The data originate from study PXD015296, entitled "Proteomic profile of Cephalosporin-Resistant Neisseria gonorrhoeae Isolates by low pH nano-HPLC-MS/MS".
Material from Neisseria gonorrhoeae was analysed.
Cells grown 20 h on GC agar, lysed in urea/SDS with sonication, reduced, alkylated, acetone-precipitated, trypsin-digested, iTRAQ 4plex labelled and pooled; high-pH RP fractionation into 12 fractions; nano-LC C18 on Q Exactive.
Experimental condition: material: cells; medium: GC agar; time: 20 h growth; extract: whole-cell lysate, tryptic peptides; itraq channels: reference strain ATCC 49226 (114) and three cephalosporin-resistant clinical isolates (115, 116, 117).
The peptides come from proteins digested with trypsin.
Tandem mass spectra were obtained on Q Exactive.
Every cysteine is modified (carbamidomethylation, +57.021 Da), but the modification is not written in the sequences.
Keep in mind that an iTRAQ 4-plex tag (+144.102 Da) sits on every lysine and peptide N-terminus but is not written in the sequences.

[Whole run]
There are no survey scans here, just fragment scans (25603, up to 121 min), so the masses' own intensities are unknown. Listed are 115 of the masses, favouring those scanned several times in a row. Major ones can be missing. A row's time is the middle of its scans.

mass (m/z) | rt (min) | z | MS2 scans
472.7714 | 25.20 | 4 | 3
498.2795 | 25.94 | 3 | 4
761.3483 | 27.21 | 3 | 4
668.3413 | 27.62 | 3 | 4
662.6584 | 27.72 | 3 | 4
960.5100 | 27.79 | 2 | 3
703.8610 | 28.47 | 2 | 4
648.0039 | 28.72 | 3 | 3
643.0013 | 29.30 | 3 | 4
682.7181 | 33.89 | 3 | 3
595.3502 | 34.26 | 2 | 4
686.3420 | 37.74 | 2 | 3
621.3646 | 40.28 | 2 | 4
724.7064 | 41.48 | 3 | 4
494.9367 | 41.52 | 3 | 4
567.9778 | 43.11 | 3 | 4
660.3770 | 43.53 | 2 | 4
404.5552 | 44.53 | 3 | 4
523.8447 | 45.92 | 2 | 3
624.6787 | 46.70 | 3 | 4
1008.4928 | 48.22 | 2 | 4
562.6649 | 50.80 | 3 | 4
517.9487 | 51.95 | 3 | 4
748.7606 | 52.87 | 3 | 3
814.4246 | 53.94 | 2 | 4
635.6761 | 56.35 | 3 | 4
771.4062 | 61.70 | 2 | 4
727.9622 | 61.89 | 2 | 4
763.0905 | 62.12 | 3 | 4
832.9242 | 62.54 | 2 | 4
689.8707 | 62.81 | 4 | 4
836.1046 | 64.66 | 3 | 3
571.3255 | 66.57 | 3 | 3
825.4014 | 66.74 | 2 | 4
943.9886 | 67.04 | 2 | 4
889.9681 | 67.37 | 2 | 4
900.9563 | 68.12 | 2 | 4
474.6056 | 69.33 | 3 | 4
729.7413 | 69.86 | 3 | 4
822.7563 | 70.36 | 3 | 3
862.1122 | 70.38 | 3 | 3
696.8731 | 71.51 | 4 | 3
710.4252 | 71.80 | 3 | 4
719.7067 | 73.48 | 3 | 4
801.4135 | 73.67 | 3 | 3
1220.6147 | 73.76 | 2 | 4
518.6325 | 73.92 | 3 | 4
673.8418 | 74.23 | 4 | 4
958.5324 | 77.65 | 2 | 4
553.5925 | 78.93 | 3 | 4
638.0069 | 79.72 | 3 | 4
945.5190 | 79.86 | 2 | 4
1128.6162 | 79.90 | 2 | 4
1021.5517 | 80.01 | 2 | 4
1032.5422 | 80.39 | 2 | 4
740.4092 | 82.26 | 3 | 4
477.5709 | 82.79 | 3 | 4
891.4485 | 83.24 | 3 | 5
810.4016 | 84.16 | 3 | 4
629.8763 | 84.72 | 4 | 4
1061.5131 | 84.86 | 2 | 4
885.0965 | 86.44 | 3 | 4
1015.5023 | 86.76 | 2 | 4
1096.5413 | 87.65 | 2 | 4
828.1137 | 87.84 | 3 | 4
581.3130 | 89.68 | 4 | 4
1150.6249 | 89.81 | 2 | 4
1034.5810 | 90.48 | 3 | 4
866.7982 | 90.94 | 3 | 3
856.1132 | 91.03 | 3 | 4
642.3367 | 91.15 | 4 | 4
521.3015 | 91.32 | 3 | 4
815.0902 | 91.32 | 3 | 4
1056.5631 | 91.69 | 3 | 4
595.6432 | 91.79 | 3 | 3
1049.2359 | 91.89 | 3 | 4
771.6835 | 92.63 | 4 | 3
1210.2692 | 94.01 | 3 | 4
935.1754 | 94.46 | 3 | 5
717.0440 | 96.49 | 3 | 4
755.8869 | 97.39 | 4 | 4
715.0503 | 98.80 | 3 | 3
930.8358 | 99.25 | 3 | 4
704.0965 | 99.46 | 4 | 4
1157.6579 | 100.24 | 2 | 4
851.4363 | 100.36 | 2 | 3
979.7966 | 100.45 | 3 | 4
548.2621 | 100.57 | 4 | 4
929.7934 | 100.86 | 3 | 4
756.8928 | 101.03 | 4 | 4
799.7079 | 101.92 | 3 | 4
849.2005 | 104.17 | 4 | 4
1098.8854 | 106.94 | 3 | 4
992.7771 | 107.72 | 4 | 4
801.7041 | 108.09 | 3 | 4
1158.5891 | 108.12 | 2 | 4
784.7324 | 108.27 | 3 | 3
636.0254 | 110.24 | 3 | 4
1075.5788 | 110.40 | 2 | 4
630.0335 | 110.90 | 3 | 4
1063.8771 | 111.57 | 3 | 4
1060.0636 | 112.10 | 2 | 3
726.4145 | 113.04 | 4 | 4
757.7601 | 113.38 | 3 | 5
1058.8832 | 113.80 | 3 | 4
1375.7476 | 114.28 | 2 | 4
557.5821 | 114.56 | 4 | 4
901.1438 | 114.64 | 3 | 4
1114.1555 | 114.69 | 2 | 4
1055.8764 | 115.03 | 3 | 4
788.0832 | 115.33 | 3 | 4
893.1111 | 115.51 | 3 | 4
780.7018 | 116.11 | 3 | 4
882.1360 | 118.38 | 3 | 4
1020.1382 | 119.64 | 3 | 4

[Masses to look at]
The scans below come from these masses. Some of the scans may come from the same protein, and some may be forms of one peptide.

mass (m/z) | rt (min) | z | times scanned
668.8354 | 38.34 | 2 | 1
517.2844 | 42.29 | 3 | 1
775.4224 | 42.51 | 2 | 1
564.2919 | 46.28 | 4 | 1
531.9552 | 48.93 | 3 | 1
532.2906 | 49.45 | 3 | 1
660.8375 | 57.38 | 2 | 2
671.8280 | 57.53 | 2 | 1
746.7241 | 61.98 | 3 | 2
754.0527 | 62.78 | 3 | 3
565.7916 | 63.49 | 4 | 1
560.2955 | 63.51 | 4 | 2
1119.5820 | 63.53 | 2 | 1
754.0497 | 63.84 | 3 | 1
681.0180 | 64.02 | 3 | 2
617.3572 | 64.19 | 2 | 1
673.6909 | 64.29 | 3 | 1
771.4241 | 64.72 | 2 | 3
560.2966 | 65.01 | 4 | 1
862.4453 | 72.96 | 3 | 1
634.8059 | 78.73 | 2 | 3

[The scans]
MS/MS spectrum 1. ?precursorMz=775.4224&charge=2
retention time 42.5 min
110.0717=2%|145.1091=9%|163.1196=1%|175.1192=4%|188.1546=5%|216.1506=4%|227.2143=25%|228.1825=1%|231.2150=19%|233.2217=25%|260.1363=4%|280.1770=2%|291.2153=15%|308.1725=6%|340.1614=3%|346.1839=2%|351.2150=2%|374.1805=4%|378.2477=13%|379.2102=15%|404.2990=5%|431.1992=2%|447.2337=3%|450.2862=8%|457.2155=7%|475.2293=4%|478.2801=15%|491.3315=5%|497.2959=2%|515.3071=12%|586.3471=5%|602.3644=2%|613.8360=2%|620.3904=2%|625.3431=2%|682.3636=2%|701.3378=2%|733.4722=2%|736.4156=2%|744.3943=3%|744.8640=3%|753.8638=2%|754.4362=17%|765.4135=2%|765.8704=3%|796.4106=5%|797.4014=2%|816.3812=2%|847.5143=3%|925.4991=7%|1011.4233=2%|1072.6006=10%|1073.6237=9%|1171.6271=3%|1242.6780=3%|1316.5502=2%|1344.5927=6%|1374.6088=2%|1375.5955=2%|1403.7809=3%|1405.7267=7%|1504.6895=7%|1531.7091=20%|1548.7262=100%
Top candidate: YAVFGNPAAHSK [very strong]
Protein: Shikimate dehydrogenase (NADP(+)) (aroE, P95361)
Matched peaks: {"110.07": "immonium H", "145.11": "tag ion", "280.18": "a1", "291.22": "y1", "308.17": "b1", "340.16": "internal GNPA", "351.22": "a2", "378.25": "y2", "379.21": "b2", "450.29": "a3", "478.28": "b3", "497.30": "y3-H2O", "515.31": "y3", "586.35": "y4", "625.34": "b4", "682.36": "b5", "736.42": "y6-H2O", "754.44": "y6", "796.41": "b6", "925.50": "y8", "1171.63": "y10", "1242.68": "y11"}

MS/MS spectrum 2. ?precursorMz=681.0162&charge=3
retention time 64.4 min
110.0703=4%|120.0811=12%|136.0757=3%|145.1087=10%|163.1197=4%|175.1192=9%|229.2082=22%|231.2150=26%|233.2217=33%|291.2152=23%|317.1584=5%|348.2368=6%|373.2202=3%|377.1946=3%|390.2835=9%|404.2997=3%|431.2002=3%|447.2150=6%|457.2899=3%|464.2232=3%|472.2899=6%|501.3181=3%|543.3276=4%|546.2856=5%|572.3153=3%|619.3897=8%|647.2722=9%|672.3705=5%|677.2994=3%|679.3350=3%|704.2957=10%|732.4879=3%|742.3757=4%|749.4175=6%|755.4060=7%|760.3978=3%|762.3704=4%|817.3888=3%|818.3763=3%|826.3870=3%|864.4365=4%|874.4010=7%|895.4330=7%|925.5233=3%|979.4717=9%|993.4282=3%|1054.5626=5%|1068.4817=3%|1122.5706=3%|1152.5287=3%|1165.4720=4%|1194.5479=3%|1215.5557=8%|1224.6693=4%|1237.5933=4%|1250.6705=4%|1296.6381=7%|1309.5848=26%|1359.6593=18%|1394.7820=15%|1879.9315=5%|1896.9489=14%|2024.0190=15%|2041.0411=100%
Top candidate: GDNTDGIGLANDITQVK plus a sodium ion in place of a proton (+21.982 Da), site not determined [strong]
Protein: Shikimate dehydrogenase (NADP(+)) (aroE, P95361)
Matched peaks: {"145.11": "tag ion", "291.22": "y1", "317.16": "b2", "390.28": "y2", "431.20": "b3", "501.32": "y3-NH3", "619.39": "y4", "647.27": "b5", "704.30": "b6", "755.41": "y13 2+", "817.39": "b7", "874.40": "b8", "1054.56": "y8", "1224.67": "y10", "1309.58": "b12", "1394.78": "y12", "2041.04": "precursor"}

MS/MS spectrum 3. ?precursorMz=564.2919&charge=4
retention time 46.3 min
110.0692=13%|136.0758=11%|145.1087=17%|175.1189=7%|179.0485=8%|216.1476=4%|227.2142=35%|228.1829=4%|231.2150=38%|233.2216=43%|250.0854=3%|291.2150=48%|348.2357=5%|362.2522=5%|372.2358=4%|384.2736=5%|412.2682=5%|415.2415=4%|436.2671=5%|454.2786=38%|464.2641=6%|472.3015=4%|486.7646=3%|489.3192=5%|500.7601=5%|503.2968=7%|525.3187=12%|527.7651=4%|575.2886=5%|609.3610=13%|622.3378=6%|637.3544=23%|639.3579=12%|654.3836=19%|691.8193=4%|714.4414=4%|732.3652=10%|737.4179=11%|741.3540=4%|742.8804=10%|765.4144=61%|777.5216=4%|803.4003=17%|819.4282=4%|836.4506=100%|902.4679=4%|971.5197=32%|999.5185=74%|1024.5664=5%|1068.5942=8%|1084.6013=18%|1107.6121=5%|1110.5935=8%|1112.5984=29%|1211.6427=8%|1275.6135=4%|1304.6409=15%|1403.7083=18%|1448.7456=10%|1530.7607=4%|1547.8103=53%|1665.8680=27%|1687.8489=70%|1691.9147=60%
Top candidate: LGGQHQAYIVEQM(ox)NAYK [very strong]
Protein: Cytochrome (cc4, A0A1D3GSQ2)
Matched peaks: {"110.07": "immonium H", "136.08": "immonium Y", "145.11": "tag ion", "291.22": "y1", "372.24": "b3", "436.27": "y2-H2O", "454.28": "y2", "525.32": "y3", "609.36": "a5", "622.34": "y4-NH3", "637.35": "b5", "639.36": "y4", "737.42": "a6", "765.41": "b6", "819.43": "b7-NH3", "836.45": "b7", "971.52": "a8", "999.52": "b8", "1084.60": "a9", "1112.60": "b9"}

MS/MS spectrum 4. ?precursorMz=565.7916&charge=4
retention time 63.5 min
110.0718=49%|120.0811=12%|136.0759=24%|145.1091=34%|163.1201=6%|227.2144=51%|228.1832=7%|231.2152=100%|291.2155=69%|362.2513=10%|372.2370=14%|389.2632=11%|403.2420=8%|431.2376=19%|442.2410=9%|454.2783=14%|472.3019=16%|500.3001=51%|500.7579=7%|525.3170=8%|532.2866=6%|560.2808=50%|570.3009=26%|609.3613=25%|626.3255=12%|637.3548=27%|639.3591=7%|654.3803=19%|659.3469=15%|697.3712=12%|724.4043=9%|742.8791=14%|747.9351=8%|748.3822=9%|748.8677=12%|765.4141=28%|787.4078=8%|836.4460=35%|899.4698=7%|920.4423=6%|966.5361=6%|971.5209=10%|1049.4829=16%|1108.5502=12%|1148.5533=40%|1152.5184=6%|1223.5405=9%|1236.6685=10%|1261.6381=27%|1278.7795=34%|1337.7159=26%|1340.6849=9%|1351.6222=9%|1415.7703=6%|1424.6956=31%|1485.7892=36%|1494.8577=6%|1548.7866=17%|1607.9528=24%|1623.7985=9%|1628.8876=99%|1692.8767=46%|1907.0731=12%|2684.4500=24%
Top candidate: not identified

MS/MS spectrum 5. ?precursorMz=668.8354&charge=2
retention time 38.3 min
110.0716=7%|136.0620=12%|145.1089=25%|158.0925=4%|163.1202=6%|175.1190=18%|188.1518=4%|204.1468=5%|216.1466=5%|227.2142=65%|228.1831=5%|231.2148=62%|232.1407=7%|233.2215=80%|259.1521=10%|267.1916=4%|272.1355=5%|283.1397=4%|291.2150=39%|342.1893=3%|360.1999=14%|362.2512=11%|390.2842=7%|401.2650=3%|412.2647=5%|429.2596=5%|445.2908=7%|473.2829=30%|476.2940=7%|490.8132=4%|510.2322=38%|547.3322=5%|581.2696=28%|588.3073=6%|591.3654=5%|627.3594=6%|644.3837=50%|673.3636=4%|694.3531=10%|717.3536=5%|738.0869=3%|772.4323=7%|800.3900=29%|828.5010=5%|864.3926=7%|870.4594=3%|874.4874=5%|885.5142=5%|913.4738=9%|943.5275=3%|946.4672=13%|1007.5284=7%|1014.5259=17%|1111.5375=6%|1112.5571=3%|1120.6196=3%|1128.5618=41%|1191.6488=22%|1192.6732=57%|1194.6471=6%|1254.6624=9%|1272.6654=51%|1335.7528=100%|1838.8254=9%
Top candidate: NTIM(ox)EDIANR [strong]
Protein: Cytochrome (cc4, A0A1D3GSQ2)
Matched peaks: {"145.11": "tag ion", "158.09": "y1-NH3", "175.12": "y1", "259.15": "b1", "272.14": "y2-NH3", "342.19": "b2-H2O", "360.20": "b2", "445.29": "a3", "473.28": "b3", "588.31": "y5", "717.35": "y6", "800.39": "y7-CH4SO", "864.39": "b6", "913.47": "y8-CH4SO", "1014.53": "y9-CH4SO"}
Probably co-isolated: SYDALPANAK/2 at m/z 669.37, with y1 291.22, y2 362.25, y3 476.29, b3 510.23, y4 547.33, b4 581.27, y5 644.38, b5 694.35, y7 828.50, y8 943.53

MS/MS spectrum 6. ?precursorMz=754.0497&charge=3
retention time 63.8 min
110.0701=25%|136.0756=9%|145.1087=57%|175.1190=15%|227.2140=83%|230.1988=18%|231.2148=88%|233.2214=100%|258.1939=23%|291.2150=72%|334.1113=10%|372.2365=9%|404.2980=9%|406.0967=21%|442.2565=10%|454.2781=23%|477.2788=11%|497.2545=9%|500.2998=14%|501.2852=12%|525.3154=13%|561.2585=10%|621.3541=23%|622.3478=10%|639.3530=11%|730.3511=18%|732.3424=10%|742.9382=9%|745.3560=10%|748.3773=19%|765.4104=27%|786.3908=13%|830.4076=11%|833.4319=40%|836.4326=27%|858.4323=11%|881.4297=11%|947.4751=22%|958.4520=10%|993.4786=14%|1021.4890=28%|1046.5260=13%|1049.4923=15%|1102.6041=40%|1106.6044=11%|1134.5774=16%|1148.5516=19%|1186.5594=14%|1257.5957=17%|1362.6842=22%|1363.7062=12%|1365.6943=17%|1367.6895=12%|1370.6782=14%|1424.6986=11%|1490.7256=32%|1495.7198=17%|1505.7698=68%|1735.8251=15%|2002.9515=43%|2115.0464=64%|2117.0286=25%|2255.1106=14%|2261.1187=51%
Against scan 3, this peptide measures about 5.99 Da heavier. The peaks in common include that scan's b3, b6, y1, y2, y3 and y4.
Top candidate: LGGQHQAYIVEQMNAYK, carrying a sodium ion in place of a proton (+21.982 Da) at an undetermined site [strong]
Protein: Cytochrome (cc4, A0A1D3GSQ2)
Matched peaks: {"110.07": "immonium H", "136.08": "immonium Y", "145.11": "tag ion", "230.20": "a1", "258.19": "b1", "291.22": "y1", "372.24": "b3", "454.28": "y2", "500.30": "b4", "525.32": "y3", "639.35": "y4", "748.38": "y11 2+", "765.41": "b6", "881.43": "y6-NH3", "993.48": "y16-NH3 2+", "1049.49": "y7", "1148.55": "y8", "1362.68": "b11", "1424.70": "y10", "1490.73": "b12", "1495.72": "y11", "1735.83": "b14", "2002.95": "y16"}

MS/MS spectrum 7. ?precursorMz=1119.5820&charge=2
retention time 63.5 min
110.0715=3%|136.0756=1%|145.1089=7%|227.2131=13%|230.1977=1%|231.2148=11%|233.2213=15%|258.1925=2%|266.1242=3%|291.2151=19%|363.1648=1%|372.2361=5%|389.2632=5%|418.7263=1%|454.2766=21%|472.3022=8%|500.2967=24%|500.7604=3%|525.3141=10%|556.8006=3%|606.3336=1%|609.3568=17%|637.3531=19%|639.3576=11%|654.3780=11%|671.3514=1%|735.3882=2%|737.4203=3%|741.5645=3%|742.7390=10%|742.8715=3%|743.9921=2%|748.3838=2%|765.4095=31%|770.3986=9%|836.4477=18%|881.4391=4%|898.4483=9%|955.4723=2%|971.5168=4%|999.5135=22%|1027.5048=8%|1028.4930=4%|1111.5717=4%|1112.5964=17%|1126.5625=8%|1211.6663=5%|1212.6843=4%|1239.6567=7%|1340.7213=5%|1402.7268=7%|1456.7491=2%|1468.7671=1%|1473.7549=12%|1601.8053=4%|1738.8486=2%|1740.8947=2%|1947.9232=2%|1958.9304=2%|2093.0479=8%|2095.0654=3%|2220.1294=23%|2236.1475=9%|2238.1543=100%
Compared with scan 3, the neutral mass is about 15.99 Da lighter. The peaks in common include scan 3's b6, b7, b8, b9, y1, y2, y3 and y4.
Top candidate: LGGQHQAYIVEQMNAYK [very strong]
Protein: Cytochrome (cc4, A0A1D3GSQ2)
Matched peaks: {"110.07": "immonium H", "136.08": "immonium Y", "145.11": "tag ion", "230.20": "a1", "258.19": "b1", "266.12": "internal QH", "291.22": "y1", "363.16": "internal QAY", "372.24": "b3", "454.28": "y2", "472.30": "a4", "500.30": "b4", "525.31": "y3", "556.80": "b9 2+", "606.33": "b10 2+", "609.36": "a5", "637.35": "b5", "639.36": "y4", "737.42": "a6", "748.38": "b6-NH3", "765.41": "b6", "770.40": "y5", "836.45": "b7", "881.44": "y6-NH3", "898.45": "y6", "971.52": "a8", "999.51": "b8", "1027.50": "y7", "1112.60": "b9", "1126.56": "y8", "1211.67": "b10", "1239.66": "y9", "1340.72": "b11", "1402.73": "y10", "1468.77": "b12", "1473.75": "y11", "1601.81": "y12", "1738.85": "y13", "1947.92": "b16", "2238.15": "precursor"}

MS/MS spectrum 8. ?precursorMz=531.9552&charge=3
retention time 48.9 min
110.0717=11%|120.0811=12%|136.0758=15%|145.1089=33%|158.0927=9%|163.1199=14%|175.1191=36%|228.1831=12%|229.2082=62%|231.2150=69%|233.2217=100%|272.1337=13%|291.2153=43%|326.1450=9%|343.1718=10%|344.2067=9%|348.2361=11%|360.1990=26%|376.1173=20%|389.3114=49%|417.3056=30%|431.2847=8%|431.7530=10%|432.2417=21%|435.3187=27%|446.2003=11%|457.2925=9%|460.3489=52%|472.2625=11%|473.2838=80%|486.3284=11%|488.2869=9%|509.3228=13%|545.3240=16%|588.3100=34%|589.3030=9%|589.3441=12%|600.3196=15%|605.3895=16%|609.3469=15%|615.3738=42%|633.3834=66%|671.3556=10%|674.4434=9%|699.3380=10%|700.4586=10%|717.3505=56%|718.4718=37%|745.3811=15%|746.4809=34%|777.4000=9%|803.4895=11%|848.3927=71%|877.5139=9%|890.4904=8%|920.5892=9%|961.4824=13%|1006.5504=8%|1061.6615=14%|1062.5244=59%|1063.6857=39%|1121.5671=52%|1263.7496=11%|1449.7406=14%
Compared with scan 5, the neutral mass is about 257.19 Da heavier. Shared peaks include that scan's y1, y5 and y6. Moved by the same mass: scan 5's b6 to 1121.57 (b7 here).
Top candidate: KN(deam)TIMEDIANR [very strong]
Protein: Cytochrome (cc4, A0A1D3GSQ2)
Matched peaks: {"145.11": "tag ion", "158.09": "y1-NH3", "175.12": "y1", "272.13": "y2-NH3", "343.17": "y3-NH3", "360.20": "y3", "376.12": "internal MED", "389.31": "a1", "417.31": "b1", "473.28": "y4", "588.31": "y5", "605.39": "a3", "615.37": "b3-H2O", "633.38": "b3", "699.34": "y6-H2O", "717.35": "y6", "848.39": "y7", "877.51": "b5", "961.48": "y8", "1006.55": "b6", "1062.52": "y9", "1121.57": "b7"}

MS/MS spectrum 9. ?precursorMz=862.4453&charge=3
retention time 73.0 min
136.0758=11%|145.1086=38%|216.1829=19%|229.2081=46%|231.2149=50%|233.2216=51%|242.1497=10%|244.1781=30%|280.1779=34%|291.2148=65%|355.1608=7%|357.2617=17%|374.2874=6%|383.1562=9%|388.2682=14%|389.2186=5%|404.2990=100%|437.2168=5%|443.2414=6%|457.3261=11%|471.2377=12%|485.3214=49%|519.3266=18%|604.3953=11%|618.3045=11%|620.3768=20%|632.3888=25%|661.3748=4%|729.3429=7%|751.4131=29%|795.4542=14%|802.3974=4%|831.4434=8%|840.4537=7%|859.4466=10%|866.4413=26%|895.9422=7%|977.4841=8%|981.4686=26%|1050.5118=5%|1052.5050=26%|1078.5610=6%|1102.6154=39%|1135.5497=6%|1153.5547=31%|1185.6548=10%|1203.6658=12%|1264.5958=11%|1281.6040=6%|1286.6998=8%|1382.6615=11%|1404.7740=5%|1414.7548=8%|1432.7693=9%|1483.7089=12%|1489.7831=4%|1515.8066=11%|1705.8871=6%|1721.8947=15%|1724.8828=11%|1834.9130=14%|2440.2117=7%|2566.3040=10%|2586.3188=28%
Top candidate: KNTIMEDIANRM(ox)SEEDLK [strong]; or KNTIM(ox)EDIANRMSEEDLK [very weak]
Same sequence; the site is what is uncertain.
Protein: Cytochrome (cc4, A0A1D3GSQ2)
Matched peaks (best match): {"145.11": "tag ion", "291.21": "y1", "404.30": "y2", "519.33": "y3", "604.40": "a3", "1264.60": "y9-NH3", "1286.70": "b9-H2O", "1721.89": "b12"}

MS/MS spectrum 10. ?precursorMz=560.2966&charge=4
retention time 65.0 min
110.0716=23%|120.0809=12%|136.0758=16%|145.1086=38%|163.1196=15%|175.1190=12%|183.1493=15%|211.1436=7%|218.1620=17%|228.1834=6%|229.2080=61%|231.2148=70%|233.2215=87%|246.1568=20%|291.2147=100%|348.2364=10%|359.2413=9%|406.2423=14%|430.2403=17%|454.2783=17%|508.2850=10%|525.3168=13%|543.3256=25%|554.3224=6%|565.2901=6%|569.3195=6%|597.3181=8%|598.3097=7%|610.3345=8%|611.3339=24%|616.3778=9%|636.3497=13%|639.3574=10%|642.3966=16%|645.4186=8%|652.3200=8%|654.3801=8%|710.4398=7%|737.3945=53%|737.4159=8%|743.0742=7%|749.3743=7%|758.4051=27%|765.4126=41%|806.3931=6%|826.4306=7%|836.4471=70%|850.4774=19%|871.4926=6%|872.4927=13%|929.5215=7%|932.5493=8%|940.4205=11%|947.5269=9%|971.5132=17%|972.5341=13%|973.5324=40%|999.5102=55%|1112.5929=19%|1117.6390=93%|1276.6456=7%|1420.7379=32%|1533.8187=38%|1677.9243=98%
Same neutral mass as scan 7, in a different charge state. Shared peaks include that scan's b6, b7, b8, b9, y1, y2, y3 and y4.
Top candidate: LGGQHQAYIVEQMNAYK [very strong]
Protein: Cytochrome (cc4, A0A1D3GSQ2)
Matched peaks: {"110.07": "immonium H", "136.08": "immonium Y", "145.11": "tag ion", "291.21": "y1", "454.28": "y2", "508.29": "y3-NH3", "525.32": "y3", "639.36": "y4", "737.42": "a6", "765.41": "b6", "836.45": "b7", "971.51": "a8", "999.51": "b8", "1112.59": "b9"}

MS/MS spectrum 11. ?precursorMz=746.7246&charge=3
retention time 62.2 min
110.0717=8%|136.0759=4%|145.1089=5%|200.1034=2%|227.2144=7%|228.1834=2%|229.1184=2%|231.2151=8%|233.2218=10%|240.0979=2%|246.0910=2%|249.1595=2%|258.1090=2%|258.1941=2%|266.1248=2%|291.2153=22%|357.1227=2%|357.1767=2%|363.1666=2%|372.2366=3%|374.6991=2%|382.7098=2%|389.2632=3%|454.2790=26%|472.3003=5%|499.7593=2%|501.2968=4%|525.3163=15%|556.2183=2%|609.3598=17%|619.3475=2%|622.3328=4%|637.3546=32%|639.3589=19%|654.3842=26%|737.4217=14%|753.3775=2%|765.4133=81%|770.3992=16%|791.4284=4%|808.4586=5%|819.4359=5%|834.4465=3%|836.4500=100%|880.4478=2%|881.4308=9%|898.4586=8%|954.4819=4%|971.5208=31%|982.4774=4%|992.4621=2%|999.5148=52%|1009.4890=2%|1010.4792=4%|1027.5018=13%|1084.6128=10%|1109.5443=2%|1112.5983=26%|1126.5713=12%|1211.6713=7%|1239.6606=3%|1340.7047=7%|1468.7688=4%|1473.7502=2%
The same neutral mass as scan 7, in a different charge state. The peaks in common include scan 7's y3, y4, y5, y6, y7, y8, y9 and y11.
Top candidate: LGGQHQAYIVEQMNAYK [very strong]
Protein: Cytochrome (cc4, A0A1D3GSQ2)
Matched peaks: {"110.07": "immonium H", "136.08": "immonium Y", "145.11": "tag ion", "200.10": "internal QA", "229.12": "internal VE", "240.10": "internal EQ-H2O", "246.09": "internal MN", "258.11": "internal EQ", "258.19": "b1", "266.12": "internal QH", "291.22": "y1", "357.18": "internal VEQ", "363.17": "internal QAY", "372.24": "b3", "374.70": "b6-NH3 2+", "454.28": "y2", "525.32": "y3", "609.36": "a5", "619.35": "b5-H2O", "622.33": "y4-NH3", "637.35": "b5", "639.36": "y4", "737.42": "a6", "753.38": "y5-NH3", "765.41": "b6", "770.40": "y5", "808.46": "a7", "836.45": "b7", "881.43": "y6-NH3", "898.46": "y6", "971.52": "a8", "999.51": "b8", "1009.49": "y7-H2O", "1010.48": "y7-NH3", "1027.50": "y7", "1109.54": "y8-NH3", "1112.60": "b9", "1126.57": "y8", "1211.67": "b10", "1239.66": "y9", "1340.70": "b11", "1468.77": "b12", "1473.75": "y11"}

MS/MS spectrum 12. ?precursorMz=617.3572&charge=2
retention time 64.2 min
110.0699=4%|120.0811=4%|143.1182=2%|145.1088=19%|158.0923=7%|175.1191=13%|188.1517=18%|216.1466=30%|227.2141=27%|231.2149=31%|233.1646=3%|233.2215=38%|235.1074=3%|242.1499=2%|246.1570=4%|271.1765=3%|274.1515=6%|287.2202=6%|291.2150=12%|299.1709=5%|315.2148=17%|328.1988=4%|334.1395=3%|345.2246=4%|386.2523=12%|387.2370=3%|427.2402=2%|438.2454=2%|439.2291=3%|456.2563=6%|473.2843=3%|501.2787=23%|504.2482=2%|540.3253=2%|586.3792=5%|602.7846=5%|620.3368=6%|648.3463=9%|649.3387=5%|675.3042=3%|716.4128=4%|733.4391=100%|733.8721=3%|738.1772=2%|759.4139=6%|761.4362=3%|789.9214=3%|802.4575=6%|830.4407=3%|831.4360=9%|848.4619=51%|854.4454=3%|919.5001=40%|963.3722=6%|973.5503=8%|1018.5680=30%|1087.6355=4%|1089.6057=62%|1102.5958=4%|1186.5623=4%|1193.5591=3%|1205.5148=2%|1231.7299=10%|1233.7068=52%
Top candidate: AVAN(deam)FIQGLR [very strong]
Protein: Cytochrome (cc4, A0A1D3GSQ2)
Matched peaks: {"120.08": "immonium F", "145.11": "tag ion", "158.09": "y1-NH3", "175.12": "y1", "188.15": "a1", "216.15": "b1", "242.15": "internal IQ", "271.18": "y2-NH3", "287.22": "a2", "299.17": "internal IQG", "315.21": "b2", "328.20": "y3-NH3", "334.14": "internal AN(deam)F", "345.22": "y3", "386.25": "b3", "456.26": "y4-NH3", "473.28": "y4", "501.28": "b4", "504.25": "internal N(deam)FIQ", "648.35": "b5", "716.41": "y6-NH3", "733.44": "y6", "761.44": "b6", "831.44": "y7-NH3", "848.46": "y7", "919.50": "y8", "1018.57": "y9", "1233.71": "precursor"}

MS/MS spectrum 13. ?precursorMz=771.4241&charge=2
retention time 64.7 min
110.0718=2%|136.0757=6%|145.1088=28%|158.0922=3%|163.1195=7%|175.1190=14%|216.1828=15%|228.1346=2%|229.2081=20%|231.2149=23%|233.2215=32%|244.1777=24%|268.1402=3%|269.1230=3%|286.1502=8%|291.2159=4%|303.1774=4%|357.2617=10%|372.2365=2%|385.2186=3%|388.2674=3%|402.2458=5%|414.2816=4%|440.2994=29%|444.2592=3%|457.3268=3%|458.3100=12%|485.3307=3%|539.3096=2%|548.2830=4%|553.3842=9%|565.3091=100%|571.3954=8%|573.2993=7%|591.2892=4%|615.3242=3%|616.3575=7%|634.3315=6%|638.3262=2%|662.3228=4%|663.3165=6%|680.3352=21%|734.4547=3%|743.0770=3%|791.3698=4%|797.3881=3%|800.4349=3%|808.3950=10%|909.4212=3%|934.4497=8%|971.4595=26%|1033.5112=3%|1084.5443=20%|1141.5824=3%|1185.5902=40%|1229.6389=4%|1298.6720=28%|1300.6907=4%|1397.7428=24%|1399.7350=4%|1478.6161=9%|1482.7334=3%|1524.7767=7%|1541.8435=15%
Top candidate: unknown

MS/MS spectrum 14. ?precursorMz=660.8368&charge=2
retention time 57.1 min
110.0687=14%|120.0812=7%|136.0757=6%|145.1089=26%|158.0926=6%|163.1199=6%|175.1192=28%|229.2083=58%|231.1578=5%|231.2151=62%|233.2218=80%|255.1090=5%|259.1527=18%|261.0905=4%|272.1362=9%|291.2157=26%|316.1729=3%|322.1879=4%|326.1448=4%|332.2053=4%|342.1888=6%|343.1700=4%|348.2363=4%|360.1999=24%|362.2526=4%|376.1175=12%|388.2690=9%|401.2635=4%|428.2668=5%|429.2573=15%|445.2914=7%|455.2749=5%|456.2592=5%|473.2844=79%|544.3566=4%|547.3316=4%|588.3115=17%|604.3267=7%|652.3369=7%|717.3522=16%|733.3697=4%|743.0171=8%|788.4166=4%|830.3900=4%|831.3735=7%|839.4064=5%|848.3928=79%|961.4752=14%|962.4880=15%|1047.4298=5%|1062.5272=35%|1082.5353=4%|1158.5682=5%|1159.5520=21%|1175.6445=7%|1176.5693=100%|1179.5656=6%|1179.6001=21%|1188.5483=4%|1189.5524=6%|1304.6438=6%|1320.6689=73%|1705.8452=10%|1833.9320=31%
Against scan 5, this peptide measures about 16.00 Da lighter. Shared peaks include that scan's b1, b2, b3, y1, y5 and y6. Moved by the same mass: that scan's b6 to 848.39.
Top candidate: NTIMEDIANR [very strong]
Protein: Cytochrome (cc4, A0A1D3GSQ2)
Matched peaks: {"145.11": "tag ion", "158.09": "y1-NH3", "175.12": "y1", "231.16": "a1", "259.15": "b1", "272.14": "y2-NH3", "332.21": "a2", "342.19": "b2-H2O", "343.17": "b2-NH3", "360.20": "b2", "376.12": "internal MED", "445.29": "a3", "455.27": "b3-H2O", "456.26": "b3-NH3", "473.28": "b3", "588.31": "y5", "604.33": "b4", "717.35": "y6", "733.37": "b5", "830.39": "b6-H2O", "831.37": "b6-NH3", "848.39": "b6", "961.48": "b7", "1062.53": "y9", "1320.67": "precursor"}

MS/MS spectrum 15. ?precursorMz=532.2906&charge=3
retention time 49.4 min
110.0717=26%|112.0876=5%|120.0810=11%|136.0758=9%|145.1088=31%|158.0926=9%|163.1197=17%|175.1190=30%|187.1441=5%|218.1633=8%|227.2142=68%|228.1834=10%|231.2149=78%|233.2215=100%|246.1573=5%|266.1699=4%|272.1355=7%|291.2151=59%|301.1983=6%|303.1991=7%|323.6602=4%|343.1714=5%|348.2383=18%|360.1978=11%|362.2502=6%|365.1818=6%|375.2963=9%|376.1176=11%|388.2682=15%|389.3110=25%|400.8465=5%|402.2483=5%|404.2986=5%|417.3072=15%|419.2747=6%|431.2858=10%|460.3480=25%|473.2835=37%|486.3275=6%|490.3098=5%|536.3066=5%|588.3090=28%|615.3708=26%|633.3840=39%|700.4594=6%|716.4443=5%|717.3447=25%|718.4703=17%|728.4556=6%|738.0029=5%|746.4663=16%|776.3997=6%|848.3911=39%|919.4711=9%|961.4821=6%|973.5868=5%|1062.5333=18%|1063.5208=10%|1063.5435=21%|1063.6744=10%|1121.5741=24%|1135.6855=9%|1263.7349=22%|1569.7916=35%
Top candidate: KN(deam)TIMEDIANR picked at isotope +1 [strong]
Protein: Cytochrome (cc4, A0A1D3GSQ2)
Matched peaks: {"112.09": "immonium R-NH3", "145.11": "tag ion", "158.09": "y1-NH3", "175.12": "y1", "272.14": "y2-NH3", "343.17": "y3-NH3", "360.20": "y3", "376.12": "internal MED", "389.31": "a1", "417.31": "b1", "473.28": "y4", "588.31": "y5", "615.37": "b3-H2O", "633.38": "b3", "717.34": "y6", "718.47": "a4", "728.46": "b4-H2O", "746.47": "b4", "848.39": "y7", "961.48": "y8", "1062.53": "y9", "1063.54": "y9 isotope", "1121.57": "b7"}

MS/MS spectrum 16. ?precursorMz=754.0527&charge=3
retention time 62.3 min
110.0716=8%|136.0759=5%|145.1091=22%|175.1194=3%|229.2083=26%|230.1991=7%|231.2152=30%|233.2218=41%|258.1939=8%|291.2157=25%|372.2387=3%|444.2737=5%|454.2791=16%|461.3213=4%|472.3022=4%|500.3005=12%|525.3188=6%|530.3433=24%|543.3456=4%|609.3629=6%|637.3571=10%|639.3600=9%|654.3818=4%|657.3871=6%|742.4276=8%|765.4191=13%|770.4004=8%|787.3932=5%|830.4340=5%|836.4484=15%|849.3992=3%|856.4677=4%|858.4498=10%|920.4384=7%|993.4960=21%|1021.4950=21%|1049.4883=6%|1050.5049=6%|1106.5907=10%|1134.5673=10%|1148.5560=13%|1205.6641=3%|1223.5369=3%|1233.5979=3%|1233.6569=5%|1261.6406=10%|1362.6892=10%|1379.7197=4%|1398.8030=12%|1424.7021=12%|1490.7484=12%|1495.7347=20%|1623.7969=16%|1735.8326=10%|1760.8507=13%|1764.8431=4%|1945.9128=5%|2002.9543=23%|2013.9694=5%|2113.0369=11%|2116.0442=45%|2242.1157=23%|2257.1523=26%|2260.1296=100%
The same precursor as scan 6, but 2 min earlier. Recurring here: that scan's y2, y3, y4, y7, y8, y10, y11 and y16.
Top candidate: LGGQHQAYIVEQMNAYK with a sodium ion in place of a proton (+21.982 Da) (unlocalised) [strong]
Protein: Cytochrome (cc4, A0A1D3GSQ2)
Matched peaks: {"110.07": "immonium H", "136.08": "immonium Y", "145.11": "tag ion", "230.20": "a1", "258.19": "b1", "291.22": "y1", "372.24": "b3", "454.28": "y2", "472.30": "a4", "500.30": "b4", "525.32": "y3", "609.36": "a5", "637.36": "b5", "639.36": "y4", "765.42": "b6", "770.40": "y5", "836.45": "b7", "1049.49": "y7", "1148.56": "y8", "1261.64": "y9", "1362.69": "b11", "1424.70": "y10", "1490.75": "b12", "1495.73": "y11", "1623.80": "y12", "1735.83": "b14", "1760.85": "y13", "1945.91": "y15", "2002.95": "y16"}

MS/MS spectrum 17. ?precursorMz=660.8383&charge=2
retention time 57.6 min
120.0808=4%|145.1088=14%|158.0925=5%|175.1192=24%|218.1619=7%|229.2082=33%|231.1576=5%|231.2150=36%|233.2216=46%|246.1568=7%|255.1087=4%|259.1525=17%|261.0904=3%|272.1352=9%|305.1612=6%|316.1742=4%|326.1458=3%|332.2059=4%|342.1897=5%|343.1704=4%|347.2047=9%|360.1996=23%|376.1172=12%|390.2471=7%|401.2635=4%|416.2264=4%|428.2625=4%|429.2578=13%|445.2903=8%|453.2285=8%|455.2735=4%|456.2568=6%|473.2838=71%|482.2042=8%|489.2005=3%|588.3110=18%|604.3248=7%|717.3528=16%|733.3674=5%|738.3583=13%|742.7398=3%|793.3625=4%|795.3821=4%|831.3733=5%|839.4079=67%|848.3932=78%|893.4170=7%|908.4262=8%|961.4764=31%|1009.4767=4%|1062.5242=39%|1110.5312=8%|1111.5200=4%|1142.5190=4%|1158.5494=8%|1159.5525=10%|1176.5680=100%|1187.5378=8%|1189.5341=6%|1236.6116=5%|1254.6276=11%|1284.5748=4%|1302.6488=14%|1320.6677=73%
Same precursor as scan 14. Shared peaks include scan 14's b4, b5, b6, b7, y1, y5, y6 and y9.
Top candidate: NTIMEDIANR [very strong]
Protein: Cytochrome (cc4, A0A1D3GSQ2)
Matched peaks: {"145.11": "tag ion", "158.09": "y1-NH3", "175.12": "y1", "231.16": "a1", "259.15": "b1", "272.14": "y2-NH3", "332.21": "a2", "342.19": "b2-H2O", "343.17": "b2-NH3", "360.20": "b2", "376.12": "internal MED", "445.29": "a3", "455.27": "b3-H2O", "456.26": "b3-NH3", "473.28": "b3", "489.20": "internal IMED", "588.31": "y5", "604.32": "b4", "717.35": "y6", "733.37": "b5", "831.37": "b6-NH3", "848.39": "b6", "961.48": "b7", "1062.52": "y9", "1320.67": "precursor"}

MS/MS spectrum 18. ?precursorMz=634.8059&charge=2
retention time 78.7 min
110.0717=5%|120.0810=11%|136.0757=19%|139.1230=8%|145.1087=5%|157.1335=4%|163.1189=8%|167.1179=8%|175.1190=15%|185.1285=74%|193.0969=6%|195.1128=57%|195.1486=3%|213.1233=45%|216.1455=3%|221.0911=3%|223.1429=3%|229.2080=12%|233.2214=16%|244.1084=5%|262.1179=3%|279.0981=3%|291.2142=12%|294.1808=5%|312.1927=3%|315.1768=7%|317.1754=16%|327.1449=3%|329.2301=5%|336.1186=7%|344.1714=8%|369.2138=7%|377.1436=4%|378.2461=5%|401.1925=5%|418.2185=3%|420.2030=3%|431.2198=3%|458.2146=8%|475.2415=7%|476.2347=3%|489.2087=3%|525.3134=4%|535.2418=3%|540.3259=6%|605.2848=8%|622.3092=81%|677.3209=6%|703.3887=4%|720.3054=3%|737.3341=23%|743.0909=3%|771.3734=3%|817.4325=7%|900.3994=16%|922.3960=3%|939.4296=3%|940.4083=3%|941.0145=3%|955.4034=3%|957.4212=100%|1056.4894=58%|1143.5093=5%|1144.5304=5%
Top candidate: unidentified

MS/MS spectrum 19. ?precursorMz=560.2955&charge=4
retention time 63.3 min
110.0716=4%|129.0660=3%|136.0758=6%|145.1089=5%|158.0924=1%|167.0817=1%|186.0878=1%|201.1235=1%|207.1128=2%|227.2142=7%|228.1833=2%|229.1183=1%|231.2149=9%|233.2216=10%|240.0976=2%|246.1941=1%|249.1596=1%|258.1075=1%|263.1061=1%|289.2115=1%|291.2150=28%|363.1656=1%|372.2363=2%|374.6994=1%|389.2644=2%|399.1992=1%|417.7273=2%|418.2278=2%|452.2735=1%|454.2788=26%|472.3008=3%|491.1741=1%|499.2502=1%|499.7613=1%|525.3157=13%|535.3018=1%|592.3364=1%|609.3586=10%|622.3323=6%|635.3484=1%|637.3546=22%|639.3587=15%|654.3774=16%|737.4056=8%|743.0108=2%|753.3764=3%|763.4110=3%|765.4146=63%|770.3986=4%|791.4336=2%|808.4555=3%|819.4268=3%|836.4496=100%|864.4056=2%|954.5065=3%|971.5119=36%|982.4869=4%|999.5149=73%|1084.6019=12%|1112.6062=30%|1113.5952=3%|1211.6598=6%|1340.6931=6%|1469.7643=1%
The same neutral mass as scan 11, in a different charge state. Recurring here: that scan's b8, b9, b10, y1, y2, y3, y4 and y5.
Top candidate: LGGQHQAYIVEQMNAYK [very strong]
Protein: Cytochrome (cc4, A0A1D3GSQ2)
Matched peaks: {"110.07": "immonium H", "136.08": "immonium Y", "145.11": "tag ion", "158.09": "internal GQ-CO", "186.09": "internal GQ", "201.12": "internal VE-CO", "229.12": "internal VE", "240.10": "internal EQ-H2O", "258.11": "internal EQ", "291.22": "y1", "363.17": "internal QAY", "372.24": "b3", "374.70": "b6-NH3 2+", "454.28": "y2", "525.32": "y3", "609.36": "a5", "622.33": "y4-NH3", "637.35": "b5", "639.36": "y4", "753.38": "y5-NH3", "765.41": "b6", "770.40": "y5", "808.46": "a7", "819.43": "b7-NH3", "836.45": "b7", "971.51": "a8", "982.49": "b8-NH3", "999.51": "b8", "1084.60": "a9", "1112.61": "b9", "1211.66": "b10"}

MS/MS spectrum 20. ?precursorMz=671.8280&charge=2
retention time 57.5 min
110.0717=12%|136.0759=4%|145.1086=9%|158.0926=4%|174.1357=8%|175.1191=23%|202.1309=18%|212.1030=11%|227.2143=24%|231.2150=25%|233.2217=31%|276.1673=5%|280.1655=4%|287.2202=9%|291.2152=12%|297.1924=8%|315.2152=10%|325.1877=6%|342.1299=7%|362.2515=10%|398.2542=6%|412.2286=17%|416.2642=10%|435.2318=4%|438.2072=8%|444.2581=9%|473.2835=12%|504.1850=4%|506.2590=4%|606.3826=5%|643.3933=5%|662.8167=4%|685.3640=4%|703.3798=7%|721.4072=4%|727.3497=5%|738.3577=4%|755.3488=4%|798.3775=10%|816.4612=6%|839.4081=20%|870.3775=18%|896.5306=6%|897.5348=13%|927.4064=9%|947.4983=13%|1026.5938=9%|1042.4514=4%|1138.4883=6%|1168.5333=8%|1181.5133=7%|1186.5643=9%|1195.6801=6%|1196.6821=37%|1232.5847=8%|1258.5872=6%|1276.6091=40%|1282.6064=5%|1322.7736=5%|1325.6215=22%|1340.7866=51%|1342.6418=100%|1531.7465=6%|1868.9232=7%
Top candidate: NTIMEDIANR plus a sodium ion in place of a proton (+21.982 Da), site not determined [very weak]
Protein: Cytochrome (cc4, A0A1D3GSQ2), if the peptide is right
Matched peaks: {"145.11": "tag ion", "158.09": "y1-NH3", "175.12": "y1", "473.28": "b3", "727.35": "a5", "755.35": "b5", "870.38": "b6", "1168.53": "b9"}

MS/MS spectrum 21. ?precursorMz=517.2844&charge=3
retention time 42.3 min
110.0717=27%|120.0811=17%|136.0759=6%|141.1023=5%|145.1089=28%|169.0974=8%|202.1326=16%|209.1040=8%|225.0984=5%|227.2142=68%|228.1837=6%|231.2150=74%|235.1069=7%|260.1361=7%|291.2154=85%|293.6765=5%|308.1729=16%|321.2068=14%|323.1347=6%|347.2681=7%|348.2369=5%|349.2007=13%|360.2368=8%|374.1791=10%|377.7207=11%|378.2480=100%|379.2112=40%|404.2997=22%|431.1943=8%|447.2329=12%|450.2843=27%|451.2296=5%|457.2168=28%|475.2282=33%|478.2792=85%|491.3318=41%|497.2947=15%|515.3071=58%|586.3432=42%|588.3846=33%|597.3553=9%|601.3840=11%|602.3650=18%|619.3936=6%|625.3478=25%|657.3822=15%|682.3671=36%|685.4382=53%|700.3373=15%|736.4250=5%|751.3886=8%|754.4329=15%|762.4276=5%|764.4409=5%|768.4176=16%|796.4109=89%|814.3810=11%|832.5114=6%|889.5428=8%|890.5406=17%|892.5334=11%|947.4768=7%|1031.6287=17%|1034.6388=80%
Same neutral mass as scan 1, at another charge and at about the same time. Shared peaks include scan 1's b4, b5, b6, y1, y2, y3, y4 and y6.
Top candidate: YAVFGNPAAHSK [very strong]
Protein: Shikimate dehydrogenase (NADP(+)) (aroE, P95361)
Matched peaks: {"110.07": "immonium H", "120.08": "immonium F", "136.08": "immonium Y", "141.10": "internal PA-CO", "145.11": "tag ion", "169.10": "internal PA", "209.10": "internal AH", "225.10": "internal HS", "291.22": "y1", "293.68": "y4 2+", "308.17": "b1", "360.24": "y2-H2O", "377.72": "y6 2+", "378.25": "y2", "379.21": "b2", "450.28": "a3", "478.28": "b3", "497.29": "y3-H2O", "515.31": "y3", "586.34": "y4", "597.36": "a4", "625.35": "b4", "657.38": "y5", "682.37": "b5", "736.43": "y6-H2O", "754.43": "y6", "768.42": "a6", "796.41": "b6", "947.48": "b8-NH3"}

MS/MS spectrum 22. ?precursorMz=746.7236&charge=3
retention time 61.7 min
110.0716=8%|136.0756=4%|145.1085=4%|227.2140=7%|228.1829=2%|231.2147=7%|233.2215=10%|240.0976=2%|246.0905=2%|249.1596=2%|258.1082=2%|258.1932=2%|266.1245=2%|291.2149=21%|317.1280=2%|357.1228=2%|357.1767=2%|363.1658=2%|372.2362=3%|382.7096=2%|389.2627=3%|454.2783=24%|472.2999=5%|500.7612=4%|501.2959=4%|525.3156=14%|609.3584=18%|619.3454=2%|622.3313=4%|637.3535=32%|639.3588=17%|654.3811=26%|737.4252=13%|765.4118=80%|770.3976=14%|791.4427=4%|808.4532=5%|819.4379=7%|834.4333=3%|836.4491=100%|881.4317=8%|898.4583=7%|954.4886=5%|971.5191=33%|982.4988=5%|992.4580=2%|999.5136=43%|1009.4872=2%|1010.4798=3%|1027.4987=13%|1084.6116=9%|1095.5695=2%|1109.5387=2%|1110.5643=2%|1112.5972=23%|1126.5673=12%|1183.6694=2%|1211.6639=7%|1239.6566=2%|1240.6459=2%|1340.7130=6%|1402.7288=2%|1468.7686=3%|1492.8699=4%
The same neutral mass as scan 7, in a different charge state, but 2 min earlier. The peaks in common include scan 7's y2, y3, y4, y5, y6, y7, y8 and y9.
Top candidate: LGGQHQAYIVEQMNAYK [very strong]
Protein: Cytochrome (cc4, A0A1D3GSQ2)
Matched peaks: {"110.07": "immonium H", "136.08": "immonium Y", "145.11": "tag ion", "240.10": "internal EQ-H2O", "246.09": "internal MN", "258.11": "internal EQ", "258.19": "b1", "266.12": "internal QH", "291.21": "y1", "317.13": "internal MNA", "357.18": "internal VEQ", "363.17": "internal QAY", "372.24": "b3", "454.28": "y2", "525.32": "y3", "609.36": "a5", "619.35": "b5-H2O", "622.33": "y4-NH3", "637.35": "b5", "639.36": "y4", "765.41": "b6", "770.40": "y5", "808.45": "a7", "836.45": "b7", "881.43": "y6-NH3", "898.46": "y6", "971.52": "a8", "999.51": "b8", "1009.49": "y7-H2O", "1010.48": "y7-NH3", "1027.50": "y7", "1095.57": "b9-NH3", "1109.54": "y8-NH3", "1112.60": "b9", "1126.57": "y8", "1183.67": "a10", "1211.66": "b10", "1239.66": "y9", "1340.71": "b11", "1468.77": "b12"}

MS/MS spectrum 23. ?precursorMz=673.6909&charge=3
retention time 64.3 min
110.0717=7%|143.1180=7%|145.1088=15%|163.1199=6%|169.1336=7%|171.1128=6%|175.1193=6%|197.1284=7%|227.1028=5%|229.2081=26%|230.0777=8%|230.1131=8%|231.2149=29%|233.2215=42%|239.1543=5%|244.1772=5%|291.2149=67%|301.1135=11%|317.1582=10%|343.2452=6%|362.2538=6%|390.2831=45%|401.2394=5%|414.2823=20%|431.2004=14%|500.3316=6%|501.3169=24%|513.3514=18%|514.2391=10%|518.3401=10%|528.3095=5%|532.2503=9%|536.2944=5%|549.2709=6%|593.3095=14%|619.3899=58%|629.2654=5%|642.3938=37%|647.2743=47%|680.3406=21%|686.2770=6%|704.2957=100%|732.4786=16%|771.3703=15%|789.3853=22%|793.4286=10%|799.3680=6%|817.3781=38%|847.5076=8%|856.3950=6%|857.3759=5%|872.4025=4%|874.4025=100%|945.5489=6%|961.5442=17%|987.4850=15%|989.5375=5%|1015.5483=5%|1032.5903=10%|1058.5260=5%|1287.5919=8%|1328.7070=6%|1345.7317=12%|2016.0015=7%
Compared with scan 2, the neutral mass is about 21.98 Da lighter. Recurring here: that scan's b3, b5, b6, b7, b8, y1, y2 and y4. Moved by the same mass: scan 2's b12 to 1287.59, y8 to 1032.59.
Top candidate: GDNTDGIGLANDITQVK [very strong]
Protein: Shikimate dehydrogenase (NADP(+)) (aroE, P95361)
Matched peaks: {"143.12": "internal GI-CO", "145.11": "tag ion", "171.11": "internal GI", "230.08": "internal DN", "230.11": "internal TQ", "291.21": "y1", "301.11": "internal AND", "317.16": "b2", "390.28": "y2", "431.20": "b3", "500.33": "y3-H2O", "501.32": "y3-NH3", "514.24": "b4-H2O", "518.34": "y3", "532.25": "b4", "619.39": "y4", "629.27": "b5-H2O", "647.27": "b5", "704.30": "b6", "732.48": "y5", "789.39": "a7", "799.37": "b7-H2O", "817.38": "b7", "847.51": "y6", "856.40": "b8-H2O", "857.38": "b8-NH3", "874.40": "b8", "961.54": "y7", "987.49": "b9", "1015.55": "y8-NH3", "1032.59": "y8", "1058.53": "b10", "1287.59": "b12"}

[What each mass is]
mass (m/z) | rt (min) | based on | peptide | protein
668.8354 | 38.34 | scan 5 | NTIM(ox)EDIANR | cc4
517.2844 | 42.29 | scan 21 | YAVFGNPAAHSK | aroE
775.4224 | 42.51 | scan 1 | YAVFGNPAAHSK | aroE
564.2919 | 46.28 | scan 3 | LGGQHQAYIVEQM(ox)NAYK | cc4
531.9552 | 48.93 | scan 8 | KN(deam)TIMEDIANR | cc4
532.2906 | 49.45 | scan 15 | KN(deam)TIMEDIANR picked at isotope +1 | cc4
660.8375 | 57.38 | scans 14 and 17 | NTIMEDIANR | cc4
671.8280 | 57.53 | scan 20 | NTIMEDIANR and a sodium ion in place of a proton (+21.982 Da), position not fixed by the fragments (only a guess) | cc4, if the peptide is right
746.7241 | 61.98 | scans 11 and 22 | LGGQHQAYIVEQMNAYK | cc4
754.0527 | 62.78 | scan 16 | LGGQHQAYIVEQMNAYK, carrying a sodium ion in place of a proton (+21.982 Da) at an undetermined site | cc4
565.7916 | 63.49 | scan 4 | unassigned | -
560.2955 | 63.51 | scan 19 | LGGQHQAYIVEQMNAYK | cc4
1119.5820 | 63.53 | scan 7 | LGGQHQAYIVEQMNAYK | cc4
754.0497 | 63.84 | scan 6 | LGGQHQAYIVEQMNAYK with a sodium ion in place of a proton (+21.982 Da); the site is not settled | cc4
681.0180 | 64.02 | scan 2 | GDNTDGIGLANDITQVK and a sodium ion in place of a proton (+21.982 Da), position not fixed by the fragments | aroE
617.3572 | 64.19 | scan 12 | AVAN(deam)FIQGLR | cc4
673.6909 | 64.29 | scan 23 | GDNTDGIGLANDITQVK | aroE
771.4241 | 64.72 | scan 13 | unassigned | -
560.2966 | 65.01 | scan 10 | LGGQHQAYIVEQMNAYK | cc4
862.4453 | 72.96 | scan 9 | KNTIMEDIANRM(ox)SEEDLK (site uncertain) | cc4
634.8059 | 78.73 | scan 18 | unassigned | -

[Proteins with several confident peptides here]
- Scans 1, 2, 21 and 23: 2 peptides of Shikimate dehydrogenase (NADP(+)) (aroE, P95361). These scans cover residues 7-18 and 101-117 of its 269 residues.
- Scans 3, 5, 6, 7, 8, 9, 10, 11, 12, 14, 15, 16, 17, 19 and 22: 5 peptides of Cytochrome (cc4, A0A1D3GSQ2). These scans cover residues 159-175 and 180-207 of its 207 residues. Scan 20 may belong here too.